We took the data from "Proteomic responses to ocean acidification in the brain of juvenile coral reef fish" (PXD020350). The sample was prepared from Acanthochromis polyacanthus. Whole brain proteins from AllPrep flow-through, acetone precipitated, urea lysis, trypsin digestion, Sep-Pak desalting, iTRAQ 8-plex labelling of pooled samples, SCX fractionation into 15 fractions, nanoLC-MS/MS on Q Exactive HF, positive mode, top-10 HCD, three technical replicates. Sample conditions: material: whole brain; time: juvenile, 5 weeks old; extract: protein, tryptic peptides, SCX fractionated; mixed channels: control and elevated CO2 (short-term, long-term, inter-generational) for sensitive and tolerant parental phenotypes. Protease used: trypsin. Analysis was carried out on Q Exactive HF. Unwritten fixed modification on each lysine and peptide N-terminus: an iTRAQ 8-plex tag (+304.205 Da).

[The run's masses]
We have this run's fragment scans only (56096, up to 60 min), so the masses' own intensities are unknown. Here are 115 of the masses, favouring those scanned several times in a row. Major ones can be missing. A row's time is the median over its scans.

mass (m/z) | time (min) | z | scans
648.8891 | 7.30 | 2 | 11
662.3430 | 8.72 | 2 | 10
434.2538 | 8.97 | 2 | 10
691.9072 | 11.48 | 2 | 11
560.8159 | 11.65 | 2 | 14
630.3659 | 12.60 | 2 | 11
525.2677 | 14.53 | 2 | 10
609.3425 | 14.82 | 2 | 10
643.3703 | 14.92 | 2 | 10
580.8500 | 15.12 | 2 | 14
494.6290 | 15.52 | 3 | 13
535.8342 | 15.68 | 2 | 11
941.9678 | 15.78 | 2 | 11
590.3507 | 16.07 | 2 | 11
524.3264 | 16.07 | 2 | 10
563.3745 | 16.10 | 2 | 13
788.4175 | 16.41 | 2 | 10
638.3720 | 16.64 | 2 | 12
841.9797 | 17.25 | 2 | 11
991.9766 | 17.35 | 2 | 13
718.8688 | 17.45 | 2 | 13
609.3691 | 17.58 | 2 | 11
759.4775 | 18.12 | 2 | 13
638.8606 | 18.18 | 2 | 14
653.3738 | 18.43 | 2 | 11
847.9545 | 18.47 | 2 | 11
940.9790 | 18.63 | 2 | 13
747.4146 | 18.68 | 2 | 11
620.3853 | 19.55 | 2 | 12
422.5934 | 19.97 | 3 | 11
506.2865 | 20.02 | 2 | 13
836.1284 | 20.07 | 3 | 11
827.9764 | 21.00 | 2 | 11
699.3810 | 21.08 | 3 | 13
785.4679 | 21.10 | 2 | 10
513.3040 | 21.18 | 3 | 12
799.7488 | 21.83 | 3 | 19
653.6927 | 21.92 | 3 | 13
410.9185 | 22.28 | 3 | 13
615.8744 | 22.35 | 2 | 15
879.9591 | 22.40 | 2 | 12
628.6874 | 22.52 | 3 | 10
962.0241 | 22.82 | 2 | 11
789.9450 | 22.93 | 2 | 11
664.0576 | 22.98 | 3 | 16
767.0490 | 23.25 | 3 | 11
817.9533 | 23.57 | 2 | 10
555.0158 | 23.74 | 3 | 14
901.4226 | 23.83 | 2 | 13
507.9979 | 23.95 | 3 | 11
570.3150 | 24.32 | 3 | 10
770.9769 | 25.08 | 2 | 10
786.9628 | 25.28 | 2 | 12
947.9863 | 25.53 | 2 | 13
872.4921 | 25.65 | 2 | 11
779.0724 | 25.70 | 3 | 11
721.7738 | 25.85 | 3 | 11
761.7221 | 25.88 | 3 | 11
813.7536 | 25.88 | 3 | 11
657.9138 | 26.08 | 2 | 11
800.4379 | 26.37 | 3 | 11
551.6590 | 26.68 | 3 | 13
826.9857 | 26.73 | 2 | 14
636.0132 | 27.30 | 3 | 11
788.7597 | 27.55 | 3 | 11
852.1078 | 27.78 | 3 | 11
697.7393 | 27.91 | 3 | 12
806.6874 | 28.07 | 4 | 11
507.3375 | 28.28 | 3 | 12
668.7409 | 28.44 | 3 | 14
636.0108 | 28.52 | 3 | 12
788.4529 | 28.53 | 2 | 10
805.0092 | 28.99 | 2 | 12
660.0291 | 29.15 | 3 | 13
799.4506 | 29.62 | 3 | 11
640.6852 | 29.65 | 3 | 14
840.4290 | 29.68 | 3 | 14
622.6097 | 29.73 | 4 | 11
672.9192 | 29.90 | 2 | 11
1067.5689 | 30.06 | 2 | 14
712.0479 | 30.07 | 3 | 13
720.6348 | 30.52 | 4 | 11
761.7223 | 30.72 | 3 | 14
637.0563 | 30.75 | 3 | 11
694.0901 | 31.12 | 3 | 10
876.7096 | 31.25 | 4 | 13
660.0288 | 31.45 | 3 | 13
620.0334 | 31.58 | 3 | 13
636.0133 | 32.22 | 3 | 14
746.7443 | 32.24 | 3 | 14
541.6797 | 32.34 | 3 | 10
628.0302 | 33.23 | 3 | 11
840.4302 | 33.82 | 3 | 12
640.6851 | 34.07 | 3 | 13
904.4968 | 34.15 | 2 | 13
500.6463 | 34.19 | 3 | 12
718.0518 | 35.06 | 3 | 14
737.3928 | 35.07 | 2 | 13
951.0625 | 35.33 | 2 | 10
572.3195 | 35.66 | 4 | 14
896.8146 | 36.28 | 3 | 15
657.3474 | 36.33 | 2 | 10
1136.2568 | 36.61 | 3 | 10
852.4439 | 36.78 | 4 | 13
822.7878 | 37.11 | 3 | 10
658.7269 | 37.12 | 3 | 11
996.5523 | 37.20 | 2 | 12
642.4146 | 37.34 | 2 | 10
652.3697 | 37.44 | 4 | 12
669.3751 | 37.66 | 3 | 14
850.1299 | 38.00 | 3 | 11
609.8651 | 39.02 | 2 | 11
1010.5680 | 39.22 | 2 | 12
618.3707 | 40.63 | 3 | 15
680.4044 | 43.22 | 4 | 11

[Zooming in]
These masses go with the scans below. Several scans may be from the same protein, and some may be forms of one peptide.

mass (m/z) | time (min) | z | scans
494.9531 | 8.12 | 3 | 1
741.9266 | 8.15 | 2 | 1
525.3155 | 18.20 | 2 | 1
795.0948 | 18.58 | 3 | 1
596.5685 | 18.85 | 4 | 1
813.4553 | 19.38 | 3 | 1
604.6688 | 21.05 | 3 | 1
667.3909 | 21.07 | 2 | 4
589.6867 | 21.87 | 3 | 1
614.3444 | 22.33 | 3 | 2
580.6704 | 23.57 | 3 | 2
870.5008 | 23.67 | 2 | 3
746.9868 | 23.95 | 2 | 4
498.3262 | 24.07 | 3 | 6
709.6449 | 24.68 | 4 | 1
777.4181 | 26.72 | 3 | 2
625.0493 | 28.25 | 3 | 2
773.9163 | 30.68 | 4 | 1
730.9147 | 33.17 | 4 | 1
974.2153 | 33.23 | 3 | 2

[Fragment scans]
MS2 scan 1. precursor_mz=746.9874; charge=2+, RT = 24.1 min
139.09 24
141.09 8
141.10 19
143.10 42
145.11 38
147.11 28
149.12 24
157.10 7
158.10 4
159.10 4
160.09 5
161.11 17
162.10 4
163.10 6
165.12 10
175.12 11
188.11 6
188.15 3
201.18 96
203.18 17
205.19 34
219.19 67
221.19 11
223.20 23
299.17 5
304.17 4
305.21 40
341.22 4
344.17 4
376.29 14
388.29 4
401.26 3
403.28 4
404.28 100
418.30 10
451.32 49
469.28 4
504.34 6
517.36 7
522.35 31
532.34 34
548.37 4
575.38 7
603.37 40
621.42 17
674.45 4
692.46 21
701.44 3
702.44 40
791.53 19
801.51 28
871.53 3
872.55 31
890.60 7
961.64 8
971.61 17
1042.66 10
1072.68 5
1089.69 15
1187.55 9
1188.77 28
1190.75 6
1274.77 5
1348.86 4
Possible identities: {"VQAVVAVAK": "very high, 99%"}
Identified fragments: b1 404.28, y1 451.32, b3 603.37, intact tag 305.21, b4 702.44, b2 532.34, b6 872.55, y2 522.35, b5 801.51, y4 692.46, y5 791.53, b7 971.61, y3 621.42, y8 1089.69, a1 376.29, b8 1042.66, y7 961.64, y6 890.60, a3 575.38, a2 504.34, int QAV 299.17, y4-H2O 674.45, int AVVA 341.22

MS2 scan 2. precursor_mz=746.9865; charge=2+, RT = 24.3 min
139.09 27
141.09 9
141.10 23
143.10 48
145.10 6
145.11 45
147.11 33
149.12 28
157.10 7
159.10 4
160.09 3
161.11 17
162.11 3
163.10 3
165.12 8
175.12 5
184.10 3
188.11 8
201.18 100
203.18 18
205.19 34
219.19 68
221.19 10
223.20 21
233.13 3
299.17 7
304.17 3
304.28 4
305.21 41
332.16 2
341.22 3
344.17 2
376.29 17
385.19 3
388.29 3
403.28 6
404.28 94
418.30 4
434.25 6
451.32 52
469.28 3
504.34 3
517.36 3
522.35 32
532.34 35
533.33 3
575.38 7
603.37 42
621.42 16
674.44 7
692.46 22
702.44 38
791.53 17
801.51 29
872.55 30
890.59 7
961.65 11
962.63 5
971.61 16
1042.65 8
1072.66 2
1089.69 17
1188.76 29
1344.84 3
Same precursor as scan 1 and at about the same time. The peaks in common include that scan's b8, y1, y2, y3, y4, y5, y6 and y8.
Possible identities: {"VQAVVAVAK": "very high, 99%"}
Identified fragments: b1 404.28, y1 451.32, b3 603.37, intact tag 305.21, b4 702.44, b2 532.34, y2 522.35, b6 872.55, b5 801.51, y4 692.46, y5 791.53, a1 376.29, y8 1089.69, b7 971.61, y3 621.42, b8 1042.65, y6 890.59, a3 575.38, int QAV 299.17, y4-H2O 674.44, int AVVA 341.22, a2 504.34, y8-NH3 1072.66

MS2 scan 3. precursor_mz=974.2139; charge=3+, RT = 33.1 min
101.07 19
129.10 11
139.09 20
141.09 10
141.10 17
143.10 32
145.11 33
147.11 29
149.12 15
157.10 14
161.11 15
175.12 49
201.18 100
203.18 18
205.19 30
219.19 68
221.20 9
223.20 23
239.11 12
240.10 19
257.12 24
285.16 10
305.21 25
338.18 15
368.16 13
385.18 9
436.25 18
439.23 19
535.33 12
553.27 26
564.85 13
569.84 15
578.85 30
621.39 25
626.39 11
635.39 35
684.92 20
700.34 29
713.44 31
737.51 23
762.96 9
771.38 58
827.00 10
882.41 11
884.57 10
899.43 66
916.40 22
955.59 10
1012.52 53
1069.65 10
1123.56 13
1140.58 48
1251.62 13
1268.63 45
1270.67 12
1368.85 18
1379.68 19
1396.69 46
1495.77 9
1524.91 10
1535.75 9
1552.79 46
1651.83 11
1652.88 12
Possible identities: {"KFANSLVGVQQQLQAFNTYR": "very high, 99%"}
Identified fragments: y7 899.43, y6 771.38, y8 1012.52, y1 175.12, y9 1140.58, y11 1396.69, y13 1552.79, y10 1268.63, b6++ 635.39, b8++ 713.44, b5++ 578.85, y5 700.34, y4 553.27, intact tag 305.21, int QQ 257.12, b1 737.51, b7++ 684.92, imm Q 101.07, y3 439.23, y11-NH3 1379.68, b7 1368.85, b5-H2O++ 569.84, y2 338.18, int VG 157.10, y10-NH3 1251.62, y9-NH3 1123.56, b4++ 535.33, b6-H2O++ 626.39, y14 1651.83, int VG-CO 129.10, y7-NH3 882.41, b2 884.57, b9 1524.91, b10++ 827.00, b4 1069.65, int GVQ 285.16, y13-NH3 1535.75, int QQQ 385.18, y12 1495.77, b9++ 762.96

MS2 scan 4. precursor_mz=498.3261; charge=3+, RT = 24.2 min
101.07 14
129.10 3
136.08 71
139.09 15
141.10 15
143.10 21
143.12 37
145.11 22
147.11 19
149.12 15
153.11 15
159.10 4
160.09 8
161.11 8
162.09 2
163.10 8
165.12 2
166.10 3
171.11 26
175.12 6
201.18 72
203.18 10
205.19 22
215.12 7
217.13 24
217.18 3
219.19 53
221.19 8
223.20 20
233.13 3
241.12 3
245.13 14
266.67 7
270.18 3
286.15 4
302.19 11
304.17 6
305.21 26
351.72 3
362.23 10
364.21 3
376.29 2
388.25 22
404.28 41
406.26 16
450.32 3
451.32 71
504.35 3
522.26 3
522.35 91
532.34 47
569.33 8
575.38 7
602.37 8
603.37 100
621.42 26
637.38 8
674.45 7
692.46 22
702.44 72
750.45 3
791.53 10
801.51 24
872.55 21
Same neutral mass as scan 2, at another charge and at about the same time. The peaks in common include scan 2's b4, b5, b6, y1, y2, y3, y4 and y5.
Possible identities: {"VQAVVAVAK": "very high, 99%"}
Identified fragments: b3 603.37, y2 522.35, b4 702.44, y1 451.32, b2 532.34, b1 404.28, int AV-CO 143.12, int AV 171.11, y3 621.42, intact tag 305.21, b5 801.51, y4 692.46, b6 872.55, imm Q 101.07, y5 791.53, a3 575.38, y4-H2O 674.45, int AVV 270.18, a2 504.35, a1 376.29

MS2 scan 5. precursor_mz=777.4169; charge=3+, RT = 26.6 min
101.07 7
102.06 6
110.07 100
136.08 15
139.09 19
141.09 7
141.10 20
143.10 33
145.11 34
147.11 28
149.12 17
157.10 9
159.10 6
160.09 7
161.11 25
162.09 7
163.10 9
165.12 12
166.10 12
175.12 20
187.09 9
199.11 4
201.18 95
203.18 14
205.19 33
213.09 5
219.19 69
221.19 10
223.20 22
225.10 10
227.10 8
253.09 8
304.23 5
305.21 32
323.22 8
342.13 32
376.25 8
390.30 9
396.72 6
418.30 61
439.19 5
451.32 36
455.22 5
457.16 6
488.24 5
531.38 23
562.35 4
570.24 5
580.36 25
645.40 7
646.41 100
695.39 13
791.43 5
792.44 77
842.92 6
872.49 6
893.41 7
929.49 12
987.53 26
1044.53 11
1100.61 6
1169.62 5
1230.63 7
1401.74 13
Possible identities: {"LLDPEDISVDHPDEK": "very high, 99%"}
Identified fragments: imm H 110.07, b3 646.41, y4 792.44, b1 418.30, y1 451.32, int DPE 342.13, intact tag 305.21, b6 987.53, y2 580.36, b2 531.38, b10 1401.74, y3 695.39, y5 929.49, y6 1044.53, int DH-CO 225.10, a1 390.30, int PE 227.10, int DH 253.09, y8 1230.63, imm E 102.06, y12++ 842.92, b7 1100.61, y4++ 396.72, int DPED 457.16, int DP 213.09, b8-H2O 1169.62, int SVDH 439.19, y2-H2O 562.35, int PE-CO 199.11

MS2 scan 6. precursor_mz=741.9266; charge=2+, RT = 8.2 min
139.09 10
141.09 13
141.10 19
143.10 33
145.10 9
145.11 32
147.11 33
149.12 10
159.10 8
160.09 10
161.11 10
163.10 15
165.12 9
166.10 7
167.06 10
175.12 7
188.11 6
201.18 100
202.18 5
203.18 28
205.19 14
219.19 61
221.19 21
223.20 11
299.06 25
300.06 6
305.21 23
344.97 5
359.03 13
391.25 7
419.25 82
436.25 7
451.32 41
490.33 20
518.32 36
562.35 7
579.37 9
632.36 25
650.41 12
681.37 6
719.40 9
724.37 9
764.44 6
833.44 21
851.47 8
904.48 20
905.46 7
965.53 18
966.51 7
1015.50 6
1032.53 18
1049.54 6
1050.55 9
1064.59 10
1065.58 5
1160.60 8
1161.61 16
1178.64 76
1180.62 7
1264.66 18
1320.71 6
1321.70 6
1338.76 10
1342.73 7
Possible identities: {"NVNSNAQK": "very high, 99%"}
Identified fragments: b1 419.25, y1 451.32, b2 518.32, b3 632.36, intact tag 305.21, b5 833.44, a2 490.33, b6 904.48, y6 965.53, b7 1032.53, y3 650.41, y7 1064.59, y2 579.37, b4 719.40, y2-NH3 562.35, b7-NH3 1015.50

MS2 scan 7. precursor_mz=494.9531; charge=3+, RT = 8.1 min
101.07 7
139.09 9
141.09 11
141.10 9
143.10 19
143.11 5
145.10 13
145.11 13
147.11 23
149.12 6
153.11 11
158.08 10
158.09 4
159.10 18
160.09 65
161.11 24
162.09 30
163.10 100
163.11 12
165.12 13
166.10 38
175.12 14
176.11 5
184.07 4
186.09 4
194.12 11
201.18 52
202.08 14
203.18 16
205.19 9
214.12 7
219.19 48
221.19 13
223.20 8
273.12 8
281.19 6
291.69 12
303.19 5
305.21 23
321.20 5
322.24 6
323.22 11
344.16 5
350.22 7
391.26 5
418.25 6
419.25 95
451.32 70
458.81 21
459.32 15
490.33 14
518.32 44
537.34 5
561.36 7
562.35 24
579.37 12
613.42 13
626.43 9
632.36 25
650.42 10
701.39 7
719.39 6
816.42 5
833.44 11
The same neutral mass as scan 6, at another charge and at about the same time. Shared peaks include that scan's b1, b2, b3, b4, b5, y1, y2 and y3.
Possible identities: {"NVNSNAQK": "very high, 99%"}
Identified fragments: b1 419.25, y1 451.32, b2 518.32, b3 632.36, y2-NH3 562.35, intact tag 305.21, a2 490.33, y2 579.37, b5 833.44, y3 650.42, int SNA 273.12, y2-H2O 561.36, imm Q 101.07, b4-H2O 701.39, b4 719.39, a1 391.26, b5-NH3 816.42

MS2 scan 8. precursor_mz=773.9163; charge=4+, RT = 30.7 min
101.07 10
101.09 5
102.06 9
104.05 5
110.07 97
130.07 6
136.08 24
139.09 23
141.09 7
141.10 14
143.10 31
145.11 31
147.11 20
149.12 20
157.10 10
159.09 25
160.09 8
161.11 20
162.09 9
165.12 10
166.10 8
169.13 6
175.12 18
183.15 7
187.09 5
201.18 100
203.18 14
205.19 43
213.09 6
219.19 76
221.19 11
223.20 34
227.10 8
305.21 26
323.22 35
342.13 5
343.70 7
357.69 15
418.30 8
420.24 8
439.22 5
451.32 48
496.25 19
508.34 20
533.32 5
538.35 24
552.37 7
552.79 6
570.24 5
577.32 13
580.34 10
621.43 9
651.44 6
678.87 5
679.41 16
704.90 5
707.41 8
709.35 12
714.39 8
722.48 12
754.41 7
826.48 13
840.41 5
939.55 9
Possible identities: {"SNAHYNLQNAFN[+0.9840]LAEQHLGLTK": "low, 60%", "SNAHYNLQN[+0.9840]AFNLAEQHLGLTK": "very low, 15%", "SNAHYNLQNAFNLAEQHLGLTK picked at isotope +1": "very low, 10%", "anything else": "very low, 15%"}
The 1 Da shift has two readings: isotope or deamidation.
Identified fragments, taking the likeliest candidate: imm H 110.07, y1 451.32, intact tag 305.21, imm Y 136.08, b6++ 496.25, b4++ 357.69, b3 577.32, y4 722.48, b10++ 709.35, imm Q 101.07, imm E 102.06, y10++ 707.41, b4 714.39, y2 552.37, b7++ 552.79, b12++ 840.41, b5++ 439.22

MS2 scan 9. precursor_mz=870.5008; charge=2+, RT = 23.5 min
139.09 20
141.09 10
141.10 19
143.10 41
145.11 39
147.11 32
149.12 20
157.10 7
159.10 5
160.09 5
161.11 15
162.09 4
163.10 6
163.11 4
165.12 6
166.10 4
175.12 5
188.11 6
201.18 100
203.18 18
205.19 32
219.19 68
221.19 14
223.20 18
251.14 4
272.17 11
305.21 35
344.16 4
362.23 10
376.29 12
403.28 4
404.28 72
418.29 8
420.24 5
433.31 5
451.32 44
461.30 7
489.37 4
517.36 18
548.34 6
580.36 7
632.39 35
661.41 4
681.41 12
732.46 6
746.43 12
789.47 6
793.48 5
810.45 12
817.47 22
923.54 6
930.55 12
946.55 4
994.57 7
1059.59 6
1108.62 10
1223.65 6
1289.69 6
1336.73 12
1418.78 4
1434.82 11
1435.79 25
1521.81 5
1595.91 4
Possible identities: {"VLDNAIETEK": "very high, 99%"}
Identified fragments: b1 404.28, y1 451.32, b3 632.39, intact tag 305.21, b5 817.47, b2 517.36, y3 681.41, y9 1336.73, y4 810.45, b6 930.55, a1 376.29, b4 746.43, y7 1108.62, y2 580.36, y6 994.57, b7 1059.59, b9 1289.69, y8 1223.65, y5 923.54, y1-H2O 433.31, a2 489.37
Further peaks fit a co-eluting peptide: GVSIAVDNINK (2+, m/z 869.52): b2 461.30, b3 548.34, b4 661.41, b5 732.46, b7 946.55

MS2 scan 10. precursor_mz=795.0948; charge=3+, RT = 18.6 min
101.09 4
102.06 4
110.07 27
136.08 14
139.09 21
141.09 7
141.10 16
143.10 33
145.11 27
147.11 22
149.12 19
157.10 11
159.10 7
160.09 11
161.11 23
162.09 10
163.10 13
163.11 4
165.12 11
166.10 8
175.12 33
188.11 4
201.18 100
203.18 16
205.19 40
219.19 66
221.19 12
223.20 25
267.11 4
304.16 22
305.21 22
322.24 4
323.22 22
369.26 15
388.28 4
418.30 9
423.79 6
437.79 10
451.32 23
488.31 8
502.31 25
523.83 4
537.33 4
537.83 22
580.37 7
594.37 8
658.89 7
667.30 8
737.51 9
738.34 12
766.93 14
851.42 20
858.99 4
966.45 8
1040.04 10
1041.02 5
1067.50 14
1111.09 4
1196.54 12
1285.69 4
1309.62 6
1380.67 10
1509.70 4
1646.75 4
Possible identities: {"KHEAIETDIAAYEER": "very high, 99%"}
Identified fragments: y1 175.12, imm H 110.07, b3++ 502.31, intact tag 305.21, y2 304.16, b4++ 537.83, y7 851.42, b1++ 369.26, b8++ 766.93, imm Y 136.08, y9 1067.50, y6 738.34, y10 1196.54, b2++ 437.79, y12 1380.67, b1 737.51, y8 966.45, b5++ 594.37, y5 667.30, b6++ 658.89, y11 1309.62, y14 1646.75, y13 1509.70, imm E 102.06, b10++ 858.99

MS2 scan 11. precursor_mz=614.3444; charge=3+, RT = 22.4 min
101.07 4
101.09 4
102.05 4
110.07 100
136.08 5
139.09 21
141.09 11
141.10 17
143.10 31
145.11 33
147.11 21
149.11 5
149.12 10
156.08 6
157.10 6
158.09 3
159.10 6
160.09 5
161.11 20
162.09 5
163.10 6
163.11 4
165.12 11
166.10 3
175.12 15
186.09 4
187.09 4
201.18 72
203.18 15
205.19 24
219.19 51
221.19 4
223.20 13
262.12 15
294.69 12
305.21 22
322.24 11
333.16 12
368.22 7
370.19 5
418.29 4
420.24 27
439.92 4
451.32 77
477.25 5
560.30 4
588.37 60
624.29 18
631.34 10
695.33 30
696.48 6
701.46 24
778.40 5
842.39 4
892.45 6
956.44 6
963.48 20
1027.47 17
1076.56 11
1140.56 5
Possible identities: {"DGM[+15.9949]AFNALIHK": "very high, 99%"}
Identified fragments: imm H 110.07, y1 451.32, y2 588.37, b4 695.33, b1 420.24, y3 701.46, intact tag 305.21, b7-CH4SO 963.48, b3 624.29, b7 1027.47, int AFN 333.16, y2++ 294.69, b8-CH4SO 1076.56, b6-CH4SO 892.45, b6 956.44, b8 1140.56, b2 477.25, b5-CH4SO 778.40, b3-CH4SO 560.30, b5 842.39

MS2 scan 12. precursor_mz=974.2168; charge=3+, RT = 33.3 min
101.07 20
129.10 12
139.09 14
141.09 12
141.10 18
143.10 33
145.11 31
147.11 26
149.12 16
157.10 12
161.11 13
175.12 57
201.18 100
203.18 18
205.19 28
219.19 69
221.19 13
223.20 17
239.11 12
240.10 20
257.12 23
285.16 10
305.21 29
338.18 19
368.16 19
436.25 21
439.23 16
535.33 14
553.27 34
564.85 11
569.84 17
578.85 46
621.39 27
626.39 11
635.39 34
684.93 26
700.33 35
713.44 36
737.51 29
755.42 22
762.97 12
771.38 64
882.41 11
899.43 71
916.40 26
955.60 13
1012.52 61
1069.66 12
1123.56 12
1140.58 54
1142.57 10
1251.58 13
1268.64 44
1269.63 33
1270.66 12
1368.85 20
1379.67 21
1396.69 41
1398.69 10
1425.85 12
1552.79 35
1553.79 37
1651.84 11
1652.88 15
Same precursor as scan 3 and at about the same time. The peaks in common include scan 3's y6, y7, y8, y9, y10, y11, y13 and y14.
Possible identities: {"KFANSLVGVQQQLQAFNTYR": "very high, 99%"}
Identified fragments: y7 899.43, y6 771.38, y8 1012.52, y1 175.12, y9 1140.58, b5++ 578.85, y10 1268.64, y11 1396.69, y13 isotope 1553.79, b8++ 713.44, y5 700.33, y13 1552.79, b6++ 635.39, y4 553.27, b1 737.51, intact tag 305.21, b7++ 684.93, int QQ 257.12, y11-NH3 1379.67, imm Q 101.07, b7 1368.85, y2 338.18, b5-H2O++ 569.84, y3 439.23, b4++ 535.33, b3 955.60, int VG 157.10, b4 1069.66, b8 1425.85, int VG-CO 129.10, b9++ 762.97, y9-NH3 1123.56, b6-H2O++ 626.39, y14 1651.84, y7-NH3 882.41, int GVQ 285.16

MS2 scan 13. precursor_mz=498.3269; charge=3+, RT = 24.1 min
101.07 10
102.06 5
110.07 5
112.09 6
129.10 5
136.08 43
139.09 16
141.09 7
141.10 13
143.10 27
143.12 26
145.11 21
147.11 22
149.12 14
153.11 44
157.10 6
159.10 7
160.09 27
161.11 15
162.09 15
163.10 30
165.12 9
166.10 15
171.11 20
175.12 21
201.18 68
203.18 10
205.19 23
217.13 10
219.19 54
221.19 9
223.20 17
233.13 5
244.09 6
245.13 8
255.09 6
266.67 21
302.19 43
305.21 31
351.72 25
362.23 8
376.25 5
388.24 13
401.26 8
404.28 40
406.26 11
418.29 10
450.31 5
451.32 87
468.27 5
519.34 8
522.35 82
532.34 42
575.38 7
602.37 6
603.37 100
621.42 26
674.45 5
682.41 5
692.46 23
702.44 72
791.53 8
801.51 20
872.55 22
The same neutral mass as scan 2, at another charge and at about the same time. Shared peaks include that scan's b4, b5, b6, y1, y2, y3, y4 and y5.
Possible identities: {"VQAVVAVAK": "very high, 99%"}
Identified fragments: b3 603.37, y1 451.32, y2 522.35, b4 702.44, b2 532.34, b1 404.28, intact tag 305.21, y3 621.42, y4 692.46, b6 872.55, b5 801.51, imm Q 101.07, y5 791.53, a3 575.38, y4-H2O 674.45

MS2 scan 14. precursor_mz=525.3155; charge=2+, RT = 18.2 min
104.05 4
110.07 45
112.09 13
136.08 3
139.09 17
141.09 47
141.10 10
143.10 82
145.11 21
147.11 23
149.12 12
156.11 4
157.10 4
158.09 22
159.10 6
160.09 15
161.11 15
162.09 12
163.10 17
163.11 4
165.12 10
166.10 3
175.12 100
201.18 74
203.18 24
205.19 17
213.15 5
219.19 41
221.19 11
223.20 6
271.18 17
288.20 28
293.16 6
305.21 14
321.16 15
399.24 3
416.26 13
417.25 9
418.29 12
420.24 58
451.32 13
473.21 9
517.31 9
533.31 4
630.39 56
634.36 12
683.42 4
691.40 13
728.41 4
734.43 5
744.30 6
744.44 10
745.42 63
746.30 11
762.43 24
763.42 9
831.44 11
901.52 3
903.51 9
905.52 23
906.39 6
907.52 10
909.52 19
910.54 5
Possible identities: {"DLTGALR": "very high, 99%"}
Identified fragments: y1 175.12, b1 420.24, y6 630.39, y2 288.20, b5 762.43, y1-NH3 158.09, y2-NH3 271.18, intact tag 305.21, y4 416.26, b4 691.40, imm R-NH3 112.09, b3 634.36, y5 517.31, a5 734.43, y4-NH3 399.24

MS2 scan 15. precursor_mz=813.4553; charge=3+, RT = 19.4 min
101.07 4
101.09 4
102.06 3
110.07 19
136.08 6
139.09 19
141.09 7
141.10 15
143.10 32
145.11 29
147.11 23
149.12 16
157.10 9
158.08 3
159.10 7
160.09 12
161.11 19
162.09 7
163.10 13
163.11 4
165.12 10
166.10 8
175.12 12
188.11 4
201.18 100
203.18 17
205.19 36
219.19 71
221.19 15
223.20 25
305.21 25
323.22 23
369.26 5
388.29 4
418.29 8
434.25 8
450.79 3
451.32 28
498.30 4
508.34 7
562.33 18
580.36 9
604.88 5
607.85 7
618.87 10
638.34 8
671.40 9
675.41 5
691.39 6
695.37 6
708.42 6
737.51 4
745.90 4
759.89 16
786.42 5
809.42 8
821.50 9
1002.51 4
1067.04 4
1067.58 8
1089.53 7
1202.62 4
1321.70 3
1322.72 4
Possible identities: {"EKEQILSSEDYGK": "high, 90%"}
Identified fragments: y1 451.32, intact tag 305.21, b4++ 562.33, b5++ 618.87, y3 671.40, b1 434.25, y2 508.34, y7 1089.53, imm Y 136.08, b6++ 675.41, y4 786.42, y8 1202.62, imm Q 101.07, b3++ 498.30, y6 1002.51, imm E 102.06

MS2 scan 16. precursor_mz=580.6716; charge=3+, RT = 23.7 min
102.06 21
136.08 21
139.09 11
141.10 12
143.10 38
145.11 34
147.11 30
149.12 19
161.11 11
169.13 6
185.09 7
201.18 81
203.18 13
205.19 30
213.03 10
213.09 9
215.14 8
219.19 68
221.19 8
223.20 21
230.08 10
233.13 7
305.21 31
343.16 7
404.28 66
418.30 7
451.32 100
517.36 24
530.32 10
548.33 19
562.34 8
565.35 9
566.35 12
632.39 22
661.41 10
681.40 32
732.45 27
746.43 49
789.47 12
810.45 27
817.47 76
Same neutral mass as scan 9, at another charge and at about the same time. Shared peaks include that scan's b1, b2, b3, b4, b5, y1, y3 and y4.
Possible identities: {"VLDNAIETEK": "very high, 99%"}
Identified fragments: y1 451.32, b5 817.47, b1 404.28, b4 746.43, y3 681.40, intact tag 305.21, y4 810.45, b2 517.36, b3 632.39, imm E 102.06, a5 789.47, y2-H2O 562.34, int LDN 343.16

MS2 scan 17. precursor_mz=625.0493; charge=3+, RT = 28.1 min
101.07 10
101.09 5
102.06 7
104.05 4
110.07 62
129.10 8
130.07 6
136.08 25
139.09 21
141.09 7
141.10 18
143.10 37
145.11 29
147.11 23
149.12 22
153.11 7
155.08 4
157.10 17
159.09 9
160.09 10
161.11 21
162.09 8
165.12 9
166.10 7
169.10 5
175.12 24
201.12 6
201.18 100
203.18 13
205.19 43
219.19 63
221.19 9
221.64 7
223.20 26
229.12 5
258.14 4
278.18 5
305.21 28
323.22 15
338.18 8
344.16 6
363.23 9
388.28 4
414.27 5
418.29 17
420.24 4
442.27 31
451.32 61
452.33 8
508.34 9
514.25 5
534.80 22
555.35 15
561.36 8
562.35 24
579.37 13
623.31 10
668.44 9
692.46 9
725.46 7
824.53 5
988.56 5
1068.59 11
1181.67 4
Possible identities: {"HLLGVEDLLQK": "very high, 99%"}
Identified fragments: imm H 110.07, y1 451.32, b1 442.27, intact tag 305.21, y2-NH3 562.35, b7++ 534.80, b2 555.35, y2 579.37, b7 1068.59, imm Q 101.07, b3 668.44, y3 692.46, b4++ 363.23, y2-H2O 561.36, b4 725.46, b1++ 221.64, imm E 102.06, a1 414.27, b5 824.53, b2++ 278.18, b8 1181.67

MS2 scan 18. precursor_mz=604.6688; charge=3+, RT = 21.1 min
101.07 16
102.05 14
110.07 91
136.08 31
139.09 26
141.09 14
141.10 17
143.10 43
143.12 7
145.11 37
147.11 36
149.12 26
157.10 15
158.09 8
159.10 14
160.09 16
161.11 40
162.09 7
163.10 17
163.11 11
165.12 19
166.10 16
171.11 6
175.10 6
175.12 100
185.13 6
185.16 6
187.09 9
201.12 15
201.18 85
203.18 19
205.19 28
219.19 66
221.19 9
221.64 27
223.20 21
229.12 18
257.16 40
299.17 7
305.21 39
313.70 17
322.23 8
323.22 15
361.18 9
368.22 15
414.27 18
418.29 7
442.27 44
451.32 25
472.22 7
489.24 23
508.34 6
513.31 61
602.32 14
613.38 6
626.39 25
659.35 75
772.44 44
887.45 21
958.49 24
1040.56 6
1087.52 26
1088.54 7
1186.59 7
Possible identities: {"HALVEADIGIQADR": "very high, 99%"}
Identified fragments: y1 175.12, imm H 110.07, y6 659.35, b2 513.31, b1 442.27, y7 772.44, b2++ 257.16, b1++ 221.64, y10 1087.52, b3 626.39, y9 958.49, y4 489.24, y8 887.45, int VE 229.12, a1 414.27, b3++ 313.70, imm Q 101.07, int VE-CO 201.12, imm E 102.05, y5 602.32, y3 361.18, y1-NH3 158.09, y4-NH3 472.22, int GIQ 299.17, y11 1186.59, int IG-CO 143.12, b7 1040.56, int AL 185.13, int IG 171.11

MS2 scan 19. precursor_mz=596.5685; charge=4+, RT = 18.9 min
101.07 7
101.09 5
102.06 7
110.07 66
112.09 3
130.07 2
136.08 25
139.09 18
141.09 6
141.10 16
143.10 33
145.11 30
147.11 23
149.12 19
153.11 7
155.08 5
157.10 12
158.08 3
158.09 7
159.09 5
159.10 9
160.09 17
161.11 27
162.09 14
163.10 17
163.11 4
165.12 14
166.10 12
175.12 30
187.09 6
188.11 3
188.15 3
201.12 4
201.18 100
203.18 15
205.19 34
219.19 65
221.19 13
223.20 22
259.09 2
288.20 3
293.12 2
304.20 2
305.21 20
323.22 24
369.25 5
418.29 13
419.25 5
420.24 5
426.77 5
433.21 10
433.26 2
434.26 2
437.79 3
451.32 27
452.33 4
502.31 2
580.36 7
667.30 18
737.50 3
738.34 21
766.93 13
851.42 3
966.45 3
The same neutral mass as scan 10, in a different charge state and at about the same time. Recurring here: that scan's b2++, b3++, b8++, y1, y5, y6, y7 and y8.
Possible identities: {"KHEAIETDIAAYEER": "high, 90%"}
Identified fragments: imm H 110.07, y1 175.12, imm Y 136.08, y6 738.34, intact tag 305.21, y5 667.30, b8++ 766.93, y3 433.21, imm E 102.06, y1-NH3 158.09, b1++ 369.25, b2++ 437.79, y7 851.42, y8 966.45, imm R-NH3 112.09, b3++ 502.31

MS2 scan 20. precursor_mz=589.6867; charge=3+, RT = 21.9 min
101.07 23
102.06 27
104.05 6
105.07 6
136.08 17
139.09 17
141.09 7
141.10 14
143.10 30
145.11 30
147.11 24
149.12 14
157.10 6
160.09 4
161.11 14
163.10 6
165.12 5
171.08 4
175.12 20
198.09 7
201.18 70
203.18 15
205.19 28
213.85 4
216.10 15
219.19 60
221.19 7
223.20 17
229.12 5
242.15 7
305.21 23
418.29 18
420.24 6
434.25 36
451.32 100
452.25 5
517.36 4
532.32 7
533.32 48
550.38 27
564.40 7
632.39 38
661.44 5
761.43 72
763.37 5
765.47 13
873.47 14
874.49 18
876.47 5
Possible identities: {"EVVELQSQVK": "very high, 99%"}
Identified fragments: y1 451.32, b4 761.43, b2 533.32, b3 632.39, b1 434.25, imm E 102.06, y2 550.38, intact tag 305.21, imm Q 101.07, y4 765.47

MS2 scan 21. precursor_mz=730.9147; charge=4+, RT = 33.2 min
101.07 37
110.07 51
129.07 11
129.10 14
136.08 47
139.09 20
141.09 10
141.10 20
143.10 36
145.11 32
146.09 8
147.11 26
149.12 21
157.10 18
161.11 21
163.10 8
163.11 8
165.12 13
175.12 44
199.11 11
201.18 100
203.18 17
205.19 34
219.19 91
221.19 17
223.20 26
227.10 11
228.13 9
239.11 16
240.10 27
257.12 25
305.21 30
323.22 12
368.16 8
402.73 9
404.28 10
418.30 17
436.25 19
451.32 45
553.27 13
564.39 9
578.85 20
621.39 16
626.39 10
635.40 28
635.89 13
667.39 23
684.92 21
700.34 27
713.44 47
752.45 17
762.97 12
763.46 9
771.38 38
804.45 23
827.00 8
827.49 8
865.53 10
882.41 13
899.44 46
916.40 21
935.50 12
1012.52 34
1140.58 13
The same neutral mass as scan 12, in a different charge state and at about the same time. Shared peaks include that scan's b9++, y1, y4, y5, y6, y7, y8 and y9.
Possible identities: {"KFANSLVGVQQQLQAFNTYR": "very high, 99%"}
Identified fragments: b8++ 713.44, imm Y 136.08, y7 899.44, y1 175.12, y6 771.38, imm Q 101.07, y8 1012.52, intact tag 305.21, y5 700.34, b7++ 684.92, b5++ 578.85, y9 1140.58, y7-NH3 882.41, y4 553.27, b9++ 762.97, b6-H2O++ 626.39, b10++ 827.00

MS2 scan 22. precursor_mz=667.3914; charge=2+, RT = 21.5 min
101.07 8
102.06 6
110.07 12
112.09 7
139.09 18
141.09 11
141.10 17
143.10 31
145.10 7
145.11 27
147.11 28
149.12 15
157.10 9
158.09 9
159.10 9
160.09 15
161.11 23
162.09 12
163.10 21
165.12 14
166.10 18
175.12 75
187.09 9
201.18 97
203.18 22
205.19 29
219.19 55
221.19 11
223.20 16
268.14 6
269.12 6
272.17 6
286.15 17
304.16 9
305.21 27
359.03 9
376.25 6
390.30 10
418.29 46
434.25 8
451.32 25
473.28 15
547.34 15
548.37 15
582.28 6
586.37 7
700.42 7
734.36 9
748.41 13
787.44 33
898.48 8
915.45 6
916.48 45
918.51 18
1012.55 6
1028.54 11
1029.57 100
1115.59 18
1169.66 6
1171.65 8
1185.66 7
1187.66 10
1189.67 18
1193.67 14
Possible identities: {"LESNLGLQR": "very high, 99%"}
Identified fragments: y1 175.12, b1 418.29, y8 916.48, y7 787.44, intact tag 305.21, b6 918.51, y2-NH3 286.15, y4 473.28, b2 547.34, b4 748.41, a1 390.30, y1-NH3 158.09, y8-H2O 898.48, imm Q 101.07, y5 586.37, imm R-NH3 112.09, y6 700.42, imm E 102.06

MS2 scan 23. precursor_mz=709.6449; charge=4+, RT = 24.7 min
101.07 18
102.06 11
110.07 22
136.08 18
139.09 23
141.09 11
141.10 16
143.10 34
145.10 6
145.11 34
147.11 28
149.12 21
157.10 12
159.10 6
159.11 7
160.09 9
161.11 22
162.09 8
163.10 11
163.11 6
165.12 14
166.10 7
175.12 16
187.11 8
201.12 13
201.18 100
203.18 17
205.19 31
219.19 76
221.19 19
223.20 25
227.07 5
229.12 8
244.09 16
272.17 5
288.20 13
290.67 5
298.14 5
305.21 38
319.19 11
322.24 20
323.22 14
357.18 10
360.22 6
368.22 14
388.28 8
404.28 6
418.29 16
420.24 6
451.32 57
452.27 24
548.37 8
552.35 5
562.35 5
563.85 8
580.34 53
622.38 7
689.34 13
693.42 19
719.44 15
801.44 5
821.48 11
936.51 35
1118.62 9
Possible identities: {"FQIQDISVETEDNKEK": "high, 90%"}
Identified fragments: y1 451.32, b2 580.34, intact tag 305.21, b5 936.51, b3 693.42, imm Q 101.07, imm E 102.06, b4 821.48, b7-H2O 1118.62, y4++ 563.85, y2-H2O 562.35, a2 552.35

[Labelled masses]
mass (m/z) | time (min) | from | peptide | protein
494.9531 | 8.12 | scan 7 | NVNSNAQK | Spectrin beta chain (A0A3Q1EEU2)
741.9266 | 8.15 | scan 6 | NVNSNAQK | Spectrin beta chain (A0A3Q1EEU2)
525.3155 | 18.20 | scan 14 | DLTGALR | Spectrin beta chain (A0A3Q1EEU2)
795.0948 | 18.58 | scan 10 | KHEAIETDIAAYEER | Spectrin beta chain (A0A3Q1EEU2)
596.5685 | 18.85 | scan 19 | KHEAIETDIAAYEER | Spectrin beta chain (A0A3Q1EEU2)
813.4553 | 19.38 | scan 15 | EKEQILSSEDYGK | Spectrin beta chain (A0A3Q1EEU2)
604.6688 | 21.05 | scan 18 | HALVEADIGIQADR | Spectrin beta chain (A0A3Q1EEU2)
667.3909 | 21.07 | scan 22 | LESNLGLQR | Spectrin beta chain (A0A3Q1EEU2)
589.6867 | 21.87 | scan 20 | EVVELQSQVK | a variant or close relative of Spectrin beta chain (A0A3Q1EEU2)
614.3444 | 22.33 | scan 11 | DGM[+15.9949]AFNALIHK | Spectrin beta chain (A0A3Q1EEU2)
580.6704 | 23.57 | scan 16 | VLDNAIETEK | Spectrin beta chain (A0A3Q1EEU2)
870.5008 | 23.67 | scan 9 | VLDNAIETEK | Spectrin beta chain (A0A3Q1EEU2)
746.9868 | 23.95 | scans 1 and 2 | VQAVVAVAK | Spectrin beta chain (A0A3Q1EEU2)
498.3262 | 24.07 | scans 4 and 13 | VQAVVAVAK | Spectrin beta chain (A0A3Q1EEU2)
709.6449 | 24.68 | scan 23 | FQIQDISVETEDNKEK | Spectrin beta chain (A0A3Q1EEU2)
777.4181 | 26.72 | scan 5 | LLDPEDISVDHPDEK | Spectrin beta chain (A0A3Q1EEU2)
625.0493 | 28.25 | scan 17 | HLLGVEDLLQK | Spectrin beta chain (A0A3Q1EEU2)
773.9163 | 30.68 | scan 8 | SNAHYNLQNAFN[+0.9840]LAEQHLGLTK (uncertain) | Spectrin beta chain (A0A3Q1EEU2)
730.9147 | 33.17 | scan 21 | KFANSLVGVQQQLQAFNTYR | Spectrin beta chain (A0A3Q1EEU2)
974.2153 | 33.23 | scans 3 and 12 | KFANSLVGVQQQLQAFNTYR | Spectrin beta chain (A0A3Q1EEU2)

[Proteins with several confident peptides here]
- Scans 1, 2, 3, 4, 5, 6, 7, 8, 9, 10, 11, 12, 13, 14, 15, 16, 17, 18, 19, 20, 21, 22 and 23: 15 peptides of Spectrin beta chain (A0A3Q1EEU2) or of its close relatives.